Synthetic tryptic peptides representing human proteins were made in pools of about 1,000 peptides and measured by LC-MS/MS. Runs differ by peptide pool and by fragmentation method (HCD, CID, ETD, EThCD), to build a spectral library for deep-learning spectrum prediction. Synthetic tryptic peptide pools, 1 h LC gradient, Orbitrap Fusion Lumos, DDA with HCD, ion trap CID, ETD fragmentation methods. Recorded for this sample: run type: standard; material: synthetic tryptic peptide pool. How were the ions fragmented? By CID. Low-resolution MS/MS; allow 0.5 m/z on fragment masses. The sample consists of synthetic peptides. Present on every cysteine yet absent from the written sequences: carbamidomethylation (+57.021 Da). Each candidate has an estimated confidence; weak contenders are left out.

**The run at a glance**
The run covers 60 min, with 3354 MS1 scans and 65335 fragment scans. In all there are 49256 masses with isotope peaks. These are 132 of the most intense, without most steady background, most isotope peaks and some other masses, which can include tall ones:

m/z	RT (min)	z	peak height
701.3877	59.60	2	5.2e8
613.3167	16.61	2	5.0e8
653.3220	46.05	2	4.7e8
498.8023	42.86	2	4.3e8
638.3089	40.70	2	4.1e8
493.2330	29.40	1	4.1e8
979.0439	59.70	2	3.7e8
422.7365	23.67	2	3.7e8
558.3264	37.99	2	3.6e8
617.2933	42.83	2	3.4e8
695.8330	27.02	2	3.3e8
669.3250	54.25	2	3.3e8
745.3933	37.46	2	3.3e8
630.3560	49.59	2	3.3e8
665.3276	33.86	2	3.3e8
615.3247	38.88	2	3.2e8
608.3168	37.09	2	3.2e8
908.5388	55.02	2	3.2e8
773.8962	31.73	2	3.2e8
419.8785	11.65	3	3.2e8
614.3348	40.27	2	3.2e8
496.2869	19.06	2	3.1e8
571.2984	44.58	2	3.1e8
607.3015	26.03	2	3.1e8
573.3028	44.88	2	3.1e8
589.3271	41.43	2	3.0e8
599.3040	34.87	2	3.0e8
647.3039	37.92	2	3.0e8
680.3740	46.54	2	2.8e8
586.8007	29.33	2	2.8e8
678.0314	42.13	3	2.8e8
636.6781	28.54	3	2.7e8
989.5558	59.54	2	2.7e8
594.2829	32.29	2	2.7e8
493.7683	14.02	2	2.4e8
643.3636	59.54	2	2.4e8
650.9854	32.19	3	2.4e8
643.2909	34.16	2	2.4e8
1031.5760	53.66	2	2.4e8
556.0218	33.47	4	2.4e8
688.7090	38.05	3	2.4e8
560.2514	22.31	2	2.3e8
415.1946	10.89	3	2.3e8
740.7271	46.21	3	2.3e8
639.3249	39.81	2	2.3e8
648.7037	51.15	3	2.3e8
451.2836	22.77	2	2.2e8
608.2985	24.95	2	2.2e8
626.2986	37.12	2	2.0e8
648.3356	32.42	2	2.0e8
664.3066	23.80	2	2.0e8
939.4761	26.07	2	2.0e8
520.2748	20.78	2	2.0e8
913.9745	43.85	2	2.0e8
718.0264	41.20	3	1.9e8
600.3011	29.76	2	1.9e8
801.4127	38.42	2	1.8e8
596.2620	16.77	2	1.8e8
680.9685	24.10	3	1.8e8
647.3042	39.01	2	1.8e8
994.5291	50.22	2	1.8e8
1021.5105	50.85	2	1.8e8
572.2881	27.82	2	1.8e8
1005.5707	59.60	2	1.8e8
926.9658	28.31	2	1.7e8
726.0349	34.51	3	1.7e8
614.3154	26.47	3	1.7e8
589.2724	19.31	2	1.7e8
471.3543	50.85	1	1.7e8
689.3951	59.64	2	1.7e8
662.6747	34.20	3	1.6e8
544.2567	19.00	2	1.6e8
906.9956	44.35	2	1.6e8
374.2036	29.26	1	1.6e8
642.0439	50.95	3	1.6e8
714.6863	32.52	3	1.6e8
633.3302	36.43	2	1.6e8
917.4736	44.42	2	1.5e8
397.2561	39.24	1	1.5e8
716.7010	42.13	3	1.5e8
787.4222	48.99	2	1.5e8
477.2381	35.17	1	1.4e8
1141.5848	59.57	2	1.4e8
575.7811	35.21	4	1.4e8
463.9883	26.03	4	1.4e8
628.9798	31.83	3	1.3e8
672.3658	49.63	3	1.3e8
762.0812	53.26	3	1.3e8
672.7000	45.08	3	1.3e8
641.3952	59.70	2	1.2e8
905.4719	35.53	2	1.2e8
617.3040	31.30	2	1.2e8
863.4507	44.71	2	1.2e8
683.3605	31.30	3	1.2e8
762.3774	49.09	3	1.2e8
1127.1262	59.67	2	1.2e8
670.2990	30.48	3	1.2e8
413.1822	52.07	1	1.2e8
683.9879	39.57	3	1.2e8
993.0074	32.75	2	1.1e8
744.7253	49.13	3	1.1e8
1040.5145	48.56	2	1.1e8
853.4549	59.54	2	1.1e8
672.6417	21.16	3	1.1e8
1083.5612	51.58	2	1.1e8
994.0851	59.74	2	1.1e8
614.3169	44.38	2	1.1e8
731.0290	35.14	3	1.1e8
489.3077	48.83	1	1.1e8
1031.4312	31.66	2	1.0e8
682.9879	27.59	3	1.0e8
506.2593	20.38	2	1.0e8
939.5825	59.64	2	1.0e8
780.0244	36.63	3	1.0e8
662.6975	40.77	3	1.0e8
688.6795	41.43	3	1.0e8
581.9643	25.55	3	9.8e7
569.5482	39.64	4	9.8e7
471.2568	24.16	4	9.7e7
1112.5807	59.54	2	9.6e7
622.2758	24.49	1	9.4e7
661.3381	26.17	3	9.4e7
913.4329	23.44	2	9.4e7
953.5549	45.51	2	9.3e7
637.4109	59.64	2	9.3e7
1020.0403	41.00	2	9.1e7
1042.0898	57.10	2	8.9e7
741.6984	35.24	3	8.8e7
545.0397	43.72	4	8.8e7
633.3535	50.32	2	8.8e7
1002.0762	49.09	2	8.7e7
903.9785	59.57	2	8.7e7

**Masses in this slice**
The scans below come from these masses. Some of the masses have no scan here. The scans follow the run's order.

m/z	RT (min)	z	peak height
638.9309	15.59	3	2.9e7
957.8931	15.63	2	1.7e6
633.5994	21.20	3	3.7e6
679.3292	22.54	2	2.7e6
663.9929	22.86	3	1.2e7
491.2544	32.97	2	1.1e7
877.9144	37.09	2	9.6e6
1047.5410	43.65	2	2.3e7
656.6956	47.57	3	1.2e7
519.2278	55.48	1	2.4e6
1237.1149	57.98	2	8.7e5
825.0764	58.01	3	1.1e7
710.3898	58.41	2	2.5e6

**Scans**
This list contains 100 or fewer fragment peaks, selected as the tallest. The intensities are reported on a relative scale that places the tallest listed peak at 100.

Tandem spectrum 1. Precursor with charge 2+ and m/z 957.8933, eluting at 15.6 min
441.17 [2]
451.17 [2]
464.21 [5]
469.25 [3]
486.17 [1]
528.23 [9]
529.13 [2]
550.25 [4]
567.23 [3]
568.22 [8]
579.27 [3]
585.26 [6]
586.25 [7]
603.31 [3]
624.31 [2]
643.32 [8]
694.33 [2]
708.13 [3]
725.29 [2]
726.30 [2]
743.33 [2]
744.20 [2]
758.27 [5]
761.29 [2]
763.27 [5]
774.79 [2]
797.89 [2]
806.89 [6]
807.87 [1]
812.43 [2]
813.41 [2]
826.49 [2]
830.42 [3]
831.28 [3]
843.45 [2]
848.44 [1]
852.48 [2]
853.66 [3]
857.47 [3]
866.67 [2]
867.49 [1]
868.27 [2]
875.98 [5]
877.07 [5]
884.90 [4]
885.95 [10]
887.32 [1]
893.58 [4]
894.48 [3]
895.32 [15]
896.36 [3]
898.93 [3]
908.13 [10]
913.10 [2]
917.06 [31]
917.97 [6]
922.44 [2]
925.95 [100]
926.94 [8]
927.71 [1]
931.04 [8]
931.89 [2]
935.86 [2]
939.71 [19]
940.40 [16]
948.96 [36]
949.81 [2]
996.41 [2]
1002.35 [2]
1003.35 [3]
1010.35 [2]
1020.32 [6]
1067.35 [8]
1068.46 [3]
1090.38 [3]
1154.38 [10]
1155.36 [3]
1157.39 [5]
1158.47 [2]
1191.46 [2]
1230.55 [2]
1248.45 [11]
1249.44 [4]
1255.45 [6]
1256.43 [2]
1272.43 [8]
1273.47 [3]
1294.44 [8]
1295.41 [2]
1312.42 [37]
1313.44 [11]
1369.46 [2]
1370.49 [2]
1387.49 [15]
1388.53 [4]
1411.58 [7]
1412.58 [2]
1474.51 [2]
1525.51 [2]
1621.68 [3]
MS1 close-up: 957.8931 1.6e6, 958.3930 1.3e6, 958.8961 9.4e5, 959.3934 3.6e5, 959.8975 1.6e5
Fragment ions:
ion	m/z
y3	441.17
y4	528.23
y6	758.27
y7	895.32
y8	1010.35
y9	1067.35
y10	1154.38
y12	1312.42
y13	1411.58
y14^2	763.27
y15^2	806.89
y17^2	885.95
b7	603.31
b9	761.29
b12	1020.32
b13	1157.39
b14	1272.43
b15	1387.49
b16	1474.51
b17	1621.68
y12-H2O	1294.44
b7-H2O	585.26
b7-NH3	586.25
b9-H2O	743.33
b9-NH3	744.20
b10-H2O	830.42
b10-NH3	831.28
b12-NH3	1003.35
b15-H2O	1369.46
prec-H2O^2	948.96
y4 isotope	529.13
y7 isotope	896.36
y9 isotope	1068.46
y10 isotope	1155.36
b13 isotope	1158.47
b14 isotope	1273.47
y12 isotope	1313.44
b15 isotope	1388.53
y13 isotope	1412.58
Putative peptide: GSGTSNVGTSGDHDDSFM[+15.9949]K
How sure: 99%

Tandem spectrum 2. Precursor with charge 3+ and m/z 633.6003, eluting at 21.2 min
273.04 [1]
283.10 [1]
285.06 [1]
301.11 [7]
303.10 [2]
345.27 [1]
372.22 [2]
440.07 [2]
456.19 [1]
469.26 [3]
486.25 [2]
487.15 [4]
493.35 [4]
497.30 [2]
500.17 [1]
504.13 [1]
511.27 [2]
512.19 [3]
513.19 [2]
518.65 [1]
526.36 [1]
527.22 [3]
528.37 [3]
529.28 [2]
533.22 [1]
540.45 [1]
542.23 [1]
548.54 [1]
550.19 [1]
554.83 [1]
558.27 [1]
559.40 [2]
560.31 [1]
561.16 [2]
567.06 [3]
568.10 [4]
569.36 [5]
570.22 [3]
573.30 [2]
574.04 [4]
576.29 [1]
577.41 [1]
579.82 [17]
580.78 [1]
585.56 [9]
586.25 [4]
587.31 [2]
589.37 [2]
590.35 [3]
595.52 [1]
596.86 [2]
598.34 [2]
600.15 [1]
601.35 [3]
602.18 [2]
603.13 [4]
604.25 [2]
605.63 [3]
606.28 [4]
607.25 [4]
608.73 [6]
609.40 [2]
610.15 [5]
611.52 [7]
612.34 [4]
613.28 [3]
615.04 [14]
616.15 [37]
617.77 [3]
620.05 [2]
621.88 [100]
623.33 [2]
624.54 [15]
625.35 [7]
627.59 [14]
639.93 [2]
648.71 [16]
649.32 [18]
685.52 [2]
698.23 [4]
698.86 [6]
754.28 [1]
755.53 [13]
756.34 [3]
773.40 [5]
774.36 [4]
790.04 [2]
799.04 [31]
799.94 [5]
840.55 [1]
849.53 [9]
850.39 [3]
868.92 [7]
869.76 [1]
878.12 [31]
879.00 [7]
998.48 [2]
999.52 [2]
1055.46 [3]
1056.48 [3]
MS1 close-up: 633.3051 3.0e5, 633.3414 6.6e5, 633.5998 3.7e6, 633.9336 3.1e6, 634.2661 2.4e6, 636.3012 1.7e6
Against scan 1, this peptide measures about 15.99 Da lighter. Shared peaks include that scan's b7. Shifted by that mass, divided by the ion's charge: that scan's y4 to 512.19, y14^2 to 755.53, y15^2 to 799.04, y17^2 to 878.12.
Fragment ions:
ion	m/z
y4	512.19
y12^2	648.71
y14^2	755.53
y15^2	799.04
y16^2	849.53
y17^2	878.12
y18^3	615.04
b4	303.10
b7	603.13
Putative peptide: GSGTSNVGTSGDHDDSFMK
How sure: 99%

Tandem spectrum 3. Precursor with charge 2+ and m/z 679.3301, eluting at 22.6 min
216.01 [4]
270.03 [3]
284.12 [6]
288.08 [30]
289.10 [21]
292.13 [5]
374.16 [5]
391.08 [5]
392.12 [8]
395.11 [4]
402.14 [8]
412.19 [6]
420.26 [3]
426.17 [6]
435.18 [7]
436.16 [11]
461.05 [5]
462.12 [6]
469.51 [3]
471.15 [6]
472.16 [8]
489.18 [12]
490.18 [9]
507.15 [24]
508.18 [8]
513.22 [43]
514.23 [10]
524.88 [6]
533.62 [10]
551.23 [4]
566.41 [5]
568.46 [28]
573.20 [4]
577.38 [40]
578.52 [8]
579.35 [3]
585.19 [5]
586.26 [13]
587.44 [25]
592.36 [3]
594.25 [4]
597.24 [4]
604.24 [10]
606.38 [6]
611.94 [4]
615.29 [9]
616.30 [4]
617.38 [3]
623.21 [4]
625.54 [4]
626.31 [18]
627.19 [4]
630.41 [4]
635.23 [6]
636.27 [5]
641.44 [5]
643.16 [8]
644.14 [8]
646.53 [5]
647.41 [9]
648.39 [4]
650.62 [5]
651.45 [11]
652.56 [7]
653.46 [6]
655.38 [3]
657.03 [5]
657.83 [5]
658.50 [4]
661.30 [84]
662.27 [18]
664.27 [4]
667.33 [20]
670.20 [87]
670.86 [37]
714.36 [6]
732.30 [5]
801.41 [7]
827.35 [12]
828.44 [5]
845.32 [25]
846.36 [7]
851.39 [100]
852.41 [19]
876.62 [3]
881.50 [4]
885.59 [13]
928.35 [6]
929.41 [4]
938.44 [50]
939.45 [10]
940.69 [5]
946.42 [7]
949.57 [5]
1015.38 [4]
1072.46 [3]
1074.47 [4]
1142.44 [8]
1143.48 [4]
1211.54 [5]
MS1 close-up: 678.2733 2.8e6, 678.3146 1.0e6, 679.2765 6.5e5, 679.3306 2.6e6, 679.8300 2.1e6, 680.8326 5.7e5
Fragment ions:
ion	m/z
y2	284.12
y3	412.19
y4	513.22
y5	626.31
y7	851.39
y8	938.44
y10^2	577.38
b3	292.13
b4	420.26
b5	507.15
b6	604.24
b7	732.30
b8	845.32
b9	946.42
b10	1074.47
b11	1211.54
y3-NH3	395.11
y10-H2O^2	568.46
b4-H2O	402.14
b5-H2O	489.18
b6-H2O	586.26
b7-H2O	714.36
b8-H2O	827.35
b9-H2O	928.35
a4	392.12
prec-H2O^2	670.20
b5 isotope	508.18
y4 isotope	514.23
y5 isotope	627.19
b8 isotope	846.36
y7 isotope	852.41
y8 isotope	939.45
Putative peptide: GFSQSPQLTQHQ
How sure: 99%

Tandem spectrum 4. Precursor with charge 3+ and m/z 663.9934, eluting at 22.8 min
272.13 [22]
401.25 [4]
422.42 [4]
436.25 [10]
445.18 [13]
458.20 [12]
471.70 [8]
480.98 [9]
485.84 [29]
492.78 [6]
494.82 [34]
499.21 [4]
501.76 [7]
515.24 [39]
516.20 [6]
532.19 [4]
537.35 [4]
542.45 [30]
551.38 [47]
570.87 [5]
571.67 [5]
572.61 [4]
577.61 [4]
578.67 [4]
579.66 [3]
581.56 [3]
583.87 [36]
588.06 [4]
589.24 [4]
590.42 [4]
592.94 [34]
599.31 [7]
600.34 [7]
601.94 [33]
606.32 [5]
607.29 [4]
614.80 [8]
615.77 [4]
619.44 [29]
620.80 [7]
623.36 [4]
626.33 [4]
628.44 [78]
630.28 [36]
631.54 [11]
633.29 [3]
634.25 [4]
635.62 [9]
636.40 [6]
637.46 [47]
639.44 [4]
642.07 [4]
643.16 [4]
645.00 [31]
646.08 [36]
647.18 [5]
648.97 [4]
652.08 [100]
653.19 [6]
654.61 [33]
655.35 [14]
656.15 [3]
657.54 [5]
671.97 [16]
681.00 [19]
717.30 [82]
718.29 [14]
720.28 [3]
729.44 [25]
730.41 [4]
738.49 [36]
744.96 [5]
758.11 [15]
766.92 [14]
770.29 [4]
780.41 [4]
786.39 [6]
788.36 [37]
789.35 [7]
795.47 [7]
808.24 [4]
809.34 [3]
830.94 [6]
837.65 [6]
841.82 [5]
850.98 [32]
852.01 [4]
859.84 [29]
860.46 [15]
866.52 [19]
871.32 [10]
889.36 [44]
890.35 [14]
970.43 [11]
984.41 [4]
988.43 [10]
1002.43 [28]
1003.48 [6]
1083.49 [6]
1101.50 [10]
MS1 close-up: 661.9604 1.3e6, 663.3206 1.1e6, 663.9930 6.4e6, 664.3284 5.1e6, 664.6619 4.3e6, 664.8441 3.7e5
Fragment ions:
ion	m/z
y2	272.13
y3	401.25
y4	458.20
y5	515.24
y6	630.28
y7	717.30
y8	788.36
y10	1002.43
y10^2	501.76
y14^2	744.96
y15^2	780.41
y16^2	830.94
y17^2	866.52
b9	988.43
b9^2	494.82
b11^2	601.94
b12^2	637.46
b13^2	681.00
b14^2	738.49
b15^2	766.92
b16^2	795.47
b17^2	859.84
y8-H2O	770.29
b9-H2O	970.43
b9-H2O^2	485.84
b11-H2O^2	592.94
b12-H2O^2	628.44
b13-H2O^2	671.97
b14-H2O^2	729.44
b17-H2O^2	850.98
y9-H2O^2 or b8-H2O^2	436.25
y9^2 or b8^2	445.18
b10-H2O^2 or y11-H2O^2	542.45
y11^2 or b10^2	551.38
y9-H2O or b8-H2O	871.32
y9 or b8	889.36
y11 or b10	1101.50
y5 isotope	516.20
y7 isotope	718.29
y8 isotope	789.35
y10 isotope	1003.48
Putative peptide: EEATAHHLVLTASDGGEPR
How sure: 99%

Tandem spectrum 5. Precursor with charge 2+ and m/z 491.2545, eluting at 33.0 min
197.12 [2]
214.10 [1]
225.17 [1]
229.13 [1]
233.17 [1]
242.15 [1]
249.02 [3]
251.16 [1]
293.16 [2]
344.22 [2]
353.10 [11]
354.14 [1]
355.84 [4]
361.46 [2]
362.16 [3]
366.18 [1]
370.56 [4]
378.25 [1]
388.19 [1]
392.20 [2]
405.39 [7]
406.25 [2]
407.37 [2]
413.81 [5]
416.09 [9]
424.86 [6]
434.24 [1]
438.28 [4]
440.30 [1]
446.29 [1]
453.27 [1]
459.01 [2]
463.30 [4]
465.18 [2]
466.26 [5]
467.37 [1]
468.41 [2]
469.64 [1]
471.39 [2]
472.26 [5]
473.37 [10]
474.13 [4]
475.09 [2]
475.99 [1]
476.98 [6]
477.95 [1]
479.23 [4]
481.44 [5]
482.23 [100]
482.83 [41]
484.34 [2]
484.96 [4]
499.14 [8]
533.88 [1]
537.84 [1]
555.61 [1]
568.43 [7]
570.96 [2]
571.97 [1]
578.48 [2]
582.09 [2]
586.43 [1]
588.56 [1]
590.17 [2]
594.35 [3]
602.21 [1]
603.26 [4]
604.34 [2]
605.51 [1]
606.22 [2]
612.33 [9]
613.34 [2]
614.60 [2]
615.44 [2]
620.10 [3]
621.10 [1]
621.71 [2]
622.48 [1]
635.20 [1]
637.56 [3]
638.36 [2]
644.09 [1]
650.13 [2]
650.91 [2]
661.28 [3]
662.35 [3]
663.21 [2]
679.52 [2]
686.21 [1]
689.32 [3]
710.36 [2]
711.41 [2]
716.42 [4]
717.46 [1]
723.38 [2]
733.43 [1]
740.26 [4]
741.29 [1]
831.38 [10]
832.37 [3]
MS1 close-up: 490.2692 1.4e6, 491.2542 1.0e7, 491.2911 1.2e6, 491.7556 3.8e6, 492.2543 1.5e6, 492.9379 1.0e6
Fragment ions:
ion	m/z
y2	249.02
y3	362.16
y4	499.14
y5	612.33
y6	740.26
b3-NH3	353.10
b4-H2O	465.18
b4-NH3	466.26
b5-NH3	603.26
b6-NH3	716.42
b7-NH3	831.38
prec-H2O^2	482.23
b3-NH3 isotope	354.14
b4-NH3 isotope	467.37
y5 isotope	613.34
b6-NH3 isotope	717.46
y6 isotope	741.29
b7-NH3 isotope	832.37
Putative peptide: QLQIHLDD
How sure: 99%

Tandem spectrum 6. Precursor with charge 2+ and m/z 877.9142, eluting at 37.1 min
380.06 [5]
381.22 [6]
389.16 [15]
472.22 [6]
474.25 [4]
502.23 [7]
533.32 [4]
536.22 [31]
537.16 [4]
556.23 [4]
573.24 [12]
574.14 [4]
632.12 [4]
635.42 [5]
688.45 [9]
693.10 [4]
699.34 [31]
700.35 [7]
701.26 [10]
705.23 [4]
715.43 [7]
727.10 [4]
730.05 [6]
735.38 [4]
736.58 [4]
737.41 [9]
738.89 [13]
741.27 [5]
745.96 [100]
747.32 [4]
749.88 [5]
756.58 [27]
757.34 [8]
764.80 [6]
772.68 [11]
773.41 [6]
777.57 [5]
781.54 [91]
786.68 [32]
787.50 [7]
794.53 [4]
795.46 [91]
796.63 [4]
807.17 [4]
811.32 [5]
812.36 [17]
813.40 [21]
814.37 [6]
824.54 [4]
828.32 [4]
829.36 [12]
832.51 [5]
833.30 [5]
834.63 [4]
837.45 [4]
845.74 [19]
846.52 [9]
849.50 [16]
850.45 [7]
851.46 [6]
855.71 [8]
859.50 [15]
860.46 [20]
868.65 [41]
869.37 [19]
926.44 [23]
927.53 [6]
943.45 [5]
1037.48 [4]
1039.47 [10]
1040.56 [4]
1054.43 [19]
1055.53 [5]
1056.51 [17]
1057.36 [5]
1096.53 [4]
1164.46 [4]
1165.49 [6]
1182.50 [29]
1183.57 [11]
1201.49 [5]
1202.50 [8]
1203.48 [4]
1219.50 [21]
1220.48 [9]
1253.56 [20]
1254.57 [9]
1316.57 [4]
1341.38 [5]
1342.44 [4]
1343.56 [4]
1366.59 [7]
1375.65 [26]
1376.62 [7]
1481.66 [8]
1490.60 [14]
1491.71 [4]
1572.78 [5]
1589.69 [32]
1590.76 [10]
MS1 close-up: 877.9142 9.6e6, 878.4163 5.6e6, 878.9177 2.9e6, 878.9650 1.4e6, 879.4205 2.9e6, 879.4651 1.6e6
Fragment ions:
ion	m/z
y3	380.06
y4	536.22
y5	699.34
y6	812.36
y7	926.44
y8	1054.43
y9	1182.50
y10	1253.56
y11	1366.59
y12	1481.66
b3	389.16
b4	502.23
b5	573.24
b6	701.26
b7	829.36
b8	943.45
b9	1056.51
b10	1219.50
b11	1375.65
b11^2	688.45
b12	1490.60
b12^2	745.96
b13	1589.69
b13^2	795.46
y8-NH3	1037.48
y9-H2O	1164.46
y9-NH3	1165.49
b7-H2O	811.32
b9-NH3	1039.47
b10-H2O	1201.49
b10-NH3	1202.50
b13-NH3	1572.78
a4	474.25
prec-H2O^2	868.65
y4 isotope	537.16
b5 isotope	574.14
y5 isotope	700.35
y7 isotope	927.53
b9-NH3 isotope	1040.56
y8 isotope	1055.53
b9 isotope	1057.36
y9 isotope	1183.57
b10-NH3 isotope	1203.48
b10 isotope	1220.48
y10 isotope	1254.57
b11 isotope	1376.62
b12 isotope	1491.71
b13 isotope	1590.76
Putative peptide: CLDLAQQNLYRDVM[+15.9949]
How sure: 99%

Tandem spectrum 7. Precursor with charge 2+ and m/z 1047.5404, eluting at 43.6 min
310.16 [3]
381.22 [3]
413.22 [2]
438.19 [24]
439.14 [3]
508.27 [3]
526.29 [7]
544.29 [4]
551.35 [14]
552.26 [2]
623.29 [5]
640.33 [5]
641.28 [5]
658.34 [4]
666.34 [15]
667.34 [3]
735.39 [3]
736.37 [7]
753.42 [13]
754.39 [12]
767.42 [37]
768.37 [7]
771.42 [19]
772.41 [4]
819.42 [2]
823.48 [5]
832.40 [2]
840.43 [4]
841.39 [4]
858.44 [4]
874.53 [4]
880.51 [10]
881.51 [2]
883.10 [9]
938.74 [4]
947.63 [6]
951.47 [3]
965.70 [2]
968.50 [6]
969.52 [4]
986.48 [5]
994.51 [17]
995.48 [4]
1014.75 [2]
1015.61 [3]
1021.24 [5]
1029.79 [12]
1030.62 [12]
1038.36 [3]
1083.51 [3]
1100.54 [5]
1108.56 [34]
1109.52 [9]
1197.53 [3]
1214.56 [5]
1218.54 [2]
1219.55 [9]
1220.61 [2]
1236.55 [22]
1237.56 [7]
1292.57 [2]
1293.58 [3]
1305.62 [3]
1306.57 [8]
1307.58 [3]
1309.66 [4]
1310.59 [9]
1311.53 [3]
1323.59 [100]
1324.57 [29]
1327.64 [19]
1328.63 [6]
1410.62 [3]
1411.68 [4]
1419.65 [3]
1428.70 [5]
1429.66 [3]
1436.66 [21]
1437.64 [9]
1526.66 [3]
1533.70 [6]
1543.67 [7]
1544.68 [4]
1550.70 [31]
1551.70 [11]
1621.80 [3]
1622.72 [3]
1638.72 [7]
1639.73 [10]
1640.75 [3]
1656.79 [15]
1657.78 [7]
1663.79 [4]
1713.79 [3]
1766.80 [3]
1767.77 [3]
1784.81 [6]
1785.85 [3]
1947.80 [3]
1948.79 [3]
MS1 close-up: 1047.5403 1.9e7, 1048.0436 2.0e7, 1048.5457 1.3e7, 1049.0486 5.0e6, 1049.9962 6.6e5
Fragment ions:
ion	m/z
y2	310.16
y3	381.22
y4	438.19
y5	551.35
y6	666.34
y7	767.42
y8	880.51
y9	994.51
y10	1108.56
y11	1236.55
y12	1323.59
y13	1436.66
y14	1550.70
y15	1663.79
y15^2	832.40
y16^2	883.10
y17^2	947.63
b5	544.29
b6	658.34
b7	771.42
b8	858.44
b9	986.48
b10	1100.54
b11	1214.56
b12	1327.64
b13	1428.70
b14	1543.67
b15	1656.79
b16	1713.79
b17	1784.81
b18	1947.80
y11-H2O	1218.54
y11-NH3	1219.55
y12-H2O	1305.62
y12-NH3	1306.57
y13-NH3	1419.65
y14-NH3	1533.70
b4-H2O	413.22
b5-H2O	526.29
b6-H2O	640.33
b6-NH3	641.28
b7-H2O	753.42
b8-H2O	840.43
b8-NH3	841.39
b9-H2O	968.50
b10-NH3	1083.51
b11-NH3	1197.53
b12-H2O	1309.66
b12-NH3	1310.59
b13-H2O	1410.62
b13-NH3	1411.68
b14-NH3	1526.66
b15-H2O	1638.72
b15-NH3	1639.73
b17-H2O	1766.80
b17-NH3	1767.77
y4 isotope	439.14
y5 isotope	552.26
y6 isotope	667.34
y7 isotope	768.37
b7 isotope	772.41
y8 isotope	881.51
y9 isotope	995.48
y10 isotope	1109.52
y11-NH3 isotope	1220.61
y11 isotope	1237.56
y12-NH3 isotope	1307.58
b12-NH3 isotope	1311.53
y12 isotope	1324.57
b12 isotope	1328.63
b13 isotope	1429.66
y13 isotope	1437.64
b14 isotope	1544.68
y14 isotope	1551.70
b15-NH3 isotope	1640.75
b15 isotope	1657.78
b17 isotope	1785.85
b18 isotope	1948.79
Putative peptide: SLETLNLSQNNITDLGAYK
How sure: 99%

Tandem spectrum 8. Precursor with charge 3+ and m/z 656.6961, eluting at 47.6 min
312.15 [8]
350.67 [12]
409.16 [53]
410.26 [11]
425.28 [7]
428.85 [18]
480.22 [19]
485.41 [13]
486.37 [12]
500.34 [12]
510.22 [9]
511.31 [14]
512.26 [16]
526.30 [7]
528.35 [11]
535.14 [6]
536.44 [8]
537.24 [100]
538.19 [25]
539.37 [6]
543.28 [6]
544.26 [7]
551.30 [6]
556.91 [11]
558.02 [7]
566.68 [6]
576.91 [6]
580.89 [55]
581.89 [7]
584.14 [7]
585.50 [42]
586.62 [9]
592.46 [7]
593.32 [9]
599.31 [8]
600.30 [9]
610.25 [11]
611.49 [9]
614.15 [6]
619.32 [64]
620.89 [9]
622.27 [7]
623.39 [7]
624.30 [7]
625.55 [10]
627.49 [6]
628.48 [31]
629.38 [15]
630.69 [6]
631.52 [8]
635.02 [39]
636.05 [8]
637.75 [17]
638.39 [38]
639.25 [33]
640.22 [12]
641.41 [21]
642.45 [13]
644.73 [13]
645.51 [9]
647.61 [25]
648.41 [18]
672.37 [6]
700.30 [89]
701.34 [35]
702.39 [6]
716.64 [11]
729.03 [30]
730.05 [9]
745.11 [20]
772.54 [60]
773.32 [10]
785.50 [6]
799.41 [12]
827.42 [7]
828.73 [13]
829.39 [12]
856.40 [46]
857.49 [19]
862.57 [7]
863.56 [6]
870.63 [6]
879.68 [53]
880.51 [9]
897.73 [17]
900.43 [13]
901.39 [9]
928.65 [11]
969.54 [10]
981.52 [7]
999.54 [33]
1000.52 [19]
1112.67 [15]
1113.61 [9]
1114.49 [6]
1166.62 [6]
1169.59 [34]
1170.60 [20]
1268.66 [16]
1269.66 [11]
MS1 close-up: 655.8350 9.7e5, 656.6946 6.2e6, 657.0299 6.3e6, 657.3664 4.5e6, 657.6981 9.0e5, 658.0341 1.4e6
Fragment ions:
ion	m/z
y3	409.16
y4	480.22
y5	537.24
y6	700.30
y6^2	350.67
y7	799.41
y8	856.40
y8^2	428.85
y9	969.54
y9^2	485.41
y14^2	729.03
y15^2	772.54
y17^2	879.68
y18^3	619.32
b4	425.28
b5	512.26
b9	900.43
b10	999.54
b10^2	500.34
b11	1112.67
b11^2	556.91
b12	1169.59
b12^2	585.50
b13	1268.66
b13^2	635.02
b14^2	716.64
b15^2	745.11
b18^2	897.73
b6-H2O	641.41
b10-H2O	981.52
y16^2 or b17^2	829.39
y3 isotope	410.26
y5 isotope	538.19
y6 isotope	701.34
y8 isotope	857.49
b9 isotope	901.39
b10 isotope	1000.52
b11 isotope	1113.61
b12 isotope	1170.60
b13 isotope	1269.66
Putative peptide: LPTLSFPSGVIGVYGAPHR
How sure: 99%

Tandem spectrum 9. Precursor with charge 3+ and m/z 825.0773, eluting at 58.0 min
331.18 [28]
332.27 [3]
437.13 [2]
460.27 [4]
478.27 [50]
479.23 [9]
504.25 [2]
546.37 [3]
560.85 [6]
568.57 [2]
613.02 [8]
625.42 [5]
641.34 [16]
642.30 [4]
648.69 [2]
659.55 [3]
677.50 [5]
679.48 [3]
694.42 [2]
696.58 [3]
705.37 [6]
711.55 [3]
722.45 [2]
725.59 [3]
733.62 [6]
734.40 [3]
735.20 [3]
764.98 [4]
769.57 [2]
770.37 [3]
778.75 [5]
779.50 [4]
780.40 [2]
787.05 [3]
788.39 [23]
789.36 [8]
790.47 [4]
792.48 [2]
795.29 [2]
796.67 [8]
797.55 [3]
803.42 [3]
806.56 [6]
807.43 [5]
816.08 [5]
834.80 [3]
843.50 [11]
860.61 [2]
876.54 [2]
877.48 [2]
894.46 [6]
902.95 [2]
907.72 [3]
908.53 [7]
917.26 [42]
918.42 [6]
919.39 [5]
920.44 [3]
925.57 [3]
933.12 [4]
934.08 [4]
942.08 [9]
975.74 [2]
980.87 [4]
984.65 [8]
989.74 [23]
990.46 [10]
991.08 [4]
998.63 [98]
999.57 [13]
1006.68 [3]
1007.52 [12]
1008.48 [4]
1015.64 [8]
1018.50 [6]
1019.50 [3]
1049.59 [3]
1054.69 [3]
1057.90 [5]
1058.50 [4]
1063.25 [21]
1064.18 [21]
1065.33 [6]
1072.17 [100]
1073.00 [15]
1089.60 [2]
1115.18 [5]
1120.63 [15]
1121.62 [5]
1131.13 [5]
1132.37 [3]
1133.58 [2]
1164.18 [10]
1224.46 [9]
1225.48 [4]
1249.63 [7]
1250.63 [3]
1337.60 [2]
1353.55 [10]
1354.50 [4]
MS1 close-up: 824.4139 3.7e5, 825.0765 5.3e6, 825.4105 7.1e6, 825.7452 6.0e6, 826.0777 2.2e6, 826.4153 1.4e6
Fragment ions:
ion	m/z
y3	331.18
y4	478.27
y5	641.34
y6	788.39
y9	1224.46
y10	1353.55
y18^2	1131.13
b8	894.46
b9	1007.52
b10^2	560.85
b11	1249.63
b12^2	705.37
b14^2	843.50
b16^2	998.63
b17^2	1072.17
b19^2	1164.18
y4-H2O	460.27
b9-NH3	990.46
b16-H2O^2	989.74
b17-H2O^2	1063.25
b15^2 or y7	917.26
b10 or b18^2	1120.63
y4 isotope	479.23
y5 isotope	642.30
y6 isotope	789.36
b9 isotope	1008.48
y9 isotope	1225.48
b11 isotope	1250.63
y10 isotope	1354.50
Putative peptide: VISEHLTNLLECFEFYFPSK
How sure: 99%

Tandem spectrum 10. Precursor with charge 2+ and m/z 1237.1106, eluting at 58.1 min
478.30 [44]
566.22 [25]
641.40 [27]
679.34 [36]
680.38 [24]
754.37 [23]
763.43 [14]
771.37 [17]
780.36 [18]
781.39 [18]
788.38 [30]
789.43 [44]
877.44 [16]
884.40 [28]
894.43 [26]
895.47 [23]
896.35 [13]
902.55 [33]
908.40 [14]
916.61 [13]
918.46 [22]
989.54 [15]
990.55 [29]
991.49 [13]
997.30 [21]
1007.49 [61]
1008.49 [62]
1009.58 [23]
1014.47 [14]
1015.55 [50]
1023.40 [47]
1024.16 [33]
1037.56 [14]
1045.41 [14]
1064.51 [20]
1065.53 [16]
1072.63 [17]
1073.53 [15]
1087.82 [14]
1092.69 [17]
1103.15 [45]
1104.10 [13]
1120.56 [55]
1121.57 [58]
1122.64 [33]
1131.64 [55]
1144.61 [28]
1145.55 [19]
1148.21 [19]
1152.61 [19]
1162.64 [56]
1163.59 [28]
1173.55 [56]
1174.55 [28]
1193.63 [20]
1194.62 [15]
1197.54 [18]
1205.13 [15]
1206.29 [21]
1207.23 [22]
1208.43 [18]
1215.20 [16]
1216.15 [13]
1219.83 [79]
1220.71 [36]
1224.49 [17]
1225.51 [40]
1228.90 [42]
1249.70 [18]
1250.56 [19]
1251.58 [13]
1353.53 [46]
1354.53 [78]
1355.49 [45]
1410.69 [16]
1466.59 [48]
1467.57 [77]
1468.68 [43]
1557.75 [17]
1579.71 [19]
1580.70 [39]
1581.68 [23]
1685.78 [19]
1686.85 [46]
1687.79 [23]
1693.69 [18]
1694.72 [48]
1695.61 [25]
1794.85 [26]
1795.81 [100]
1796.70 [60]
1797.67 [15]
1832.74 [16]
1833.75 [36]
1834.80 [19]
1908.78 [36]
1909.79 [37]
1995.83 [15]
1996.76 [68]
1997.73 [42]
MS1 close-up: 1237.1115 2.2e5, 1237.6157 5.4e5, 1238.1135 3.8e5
The same neutral mass as scan 9, in a different charge state and at about the same time. Shared peaks include scan 9's b8, b9, b11, y4, y5, y6, y9 and y10.
Fragment ions:
ion	m/z
y4	478.30
y5	641.40
y6	788.38
y8	1064.51
y9	1224.49
y10	1353.53
y11	1466.59
y12	1579.71
y13	1693.69
y14	1794.85
y16^2	1023.40
b5	566.22
b6	679.34
b7	780.36
b8	894.43
b9	1007.49
b10	1120.56
b11	1249.70
b14	1685.78
b15	1832.74
b16	1995.83
y6-NH3	771.37
b8-NH3	877.44
b9-H2O	989.54
b9-NH3	990.55
b9-NH3 isotope	991.49
y8 isotope	1065.53
Putative peptide: VISEHLTNLLECFEFYFPSK
How sure: 99%

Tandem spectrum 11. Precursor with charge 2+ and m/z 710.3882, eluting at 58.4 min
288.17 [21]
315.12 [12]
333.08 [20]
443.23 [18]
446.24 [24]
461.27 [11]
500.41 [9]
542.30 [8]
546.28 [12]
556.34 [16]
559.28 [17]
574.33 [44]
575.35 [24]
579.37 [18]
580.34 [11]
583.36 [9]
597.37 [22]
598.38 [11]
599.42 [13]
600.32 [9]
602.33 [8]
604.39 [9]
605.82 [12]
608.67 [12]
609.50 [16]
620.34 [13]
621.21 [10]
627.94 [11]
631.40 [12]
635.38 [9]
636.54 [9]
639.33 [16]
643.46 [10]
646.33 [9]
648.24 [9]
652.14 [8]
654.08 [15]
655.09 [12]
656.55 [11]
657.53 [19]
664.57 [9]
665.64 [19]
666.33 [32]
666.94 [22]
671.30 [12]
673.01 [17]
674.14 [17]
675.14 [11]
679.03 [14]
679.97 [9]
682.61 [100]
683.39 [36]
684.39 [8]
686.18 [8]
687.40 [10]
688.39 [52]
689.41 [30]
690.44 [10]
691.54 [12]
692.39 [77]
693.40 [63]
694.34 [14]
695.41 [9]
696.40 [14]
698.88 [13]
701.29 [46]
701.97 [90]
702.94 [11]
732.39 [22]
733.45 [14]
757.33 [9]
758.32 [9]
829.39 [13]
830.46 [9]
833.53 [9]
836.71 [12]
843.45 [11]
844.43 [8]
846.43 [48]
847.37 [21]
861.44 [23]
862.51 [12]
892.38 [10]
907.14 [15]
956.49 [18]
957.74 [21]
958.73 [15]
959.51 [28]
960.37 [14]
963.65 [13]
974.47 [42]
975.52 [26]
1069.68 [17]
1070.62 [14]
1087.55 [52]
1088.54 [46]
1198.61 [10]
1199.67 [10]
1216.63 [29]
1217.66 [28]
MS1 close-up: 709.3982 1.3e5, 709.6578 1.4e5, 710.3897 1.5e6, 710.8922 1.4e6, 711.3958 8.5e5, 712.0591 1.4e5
Fragment ions:
ion	m/z
y3	333.08
y4	446.24
y5	559.28
y6	688.39
y8	846.43
y9	959.51
b4	461.27
b5	574.33
b6	631.40
b7	732.39
b8	861.44
b9	974.47
b10	1087.55
b11	1216.63
y3-H2O	315.12
y6-NH3	671.30
y8-NH3	829.39
b4-H2O	443.23
b5-H2O	556.34
b8-H2O	843.45
b9-H2O	956.49
b11-H2O	1198.61
prec-H2O^2	701.29
y6 isotope	689.41
y8-NH3 isotope	830.46
y8 isotope	847.37
b8 isotope	862.51
y9 isotope	960.37
b9 isotope	975.52
b11-H2O isotope	1199.67
Putative peptide: FLSLLGTEIIENA
How sure: 99%

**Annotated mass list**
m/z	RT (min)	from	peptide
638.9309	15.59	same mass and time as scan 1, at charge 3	GSGTSNVGTSGDHDDSFM[+15.9949]K
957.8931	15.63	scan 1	GSGTSNVGTSGDHDDSFM[+15.9949]K
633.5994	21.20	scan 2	GSGTSNVGTSGDHDDSFMK
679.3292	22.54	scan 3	GFSQSPQLTQHQ
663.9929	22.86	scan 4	EEATAHHLVLTASDGGEPR
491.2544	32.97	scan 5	QLQIHLDD
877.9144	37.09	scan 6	CLDLAQQNLYRDVM[+15.9949]
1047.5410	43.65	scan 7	SLETLNLSQNNITDLGAYK
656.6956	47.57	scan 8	LPTLSFPSGVIGVYGAPHR
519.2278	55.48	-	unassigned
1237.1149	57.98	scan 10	VISEHLTNLLECFEFYFPSK
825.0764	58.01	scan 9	VISEHLTNLLECFEFYFPSK
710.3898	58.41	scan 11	FLSLLGTEIIENA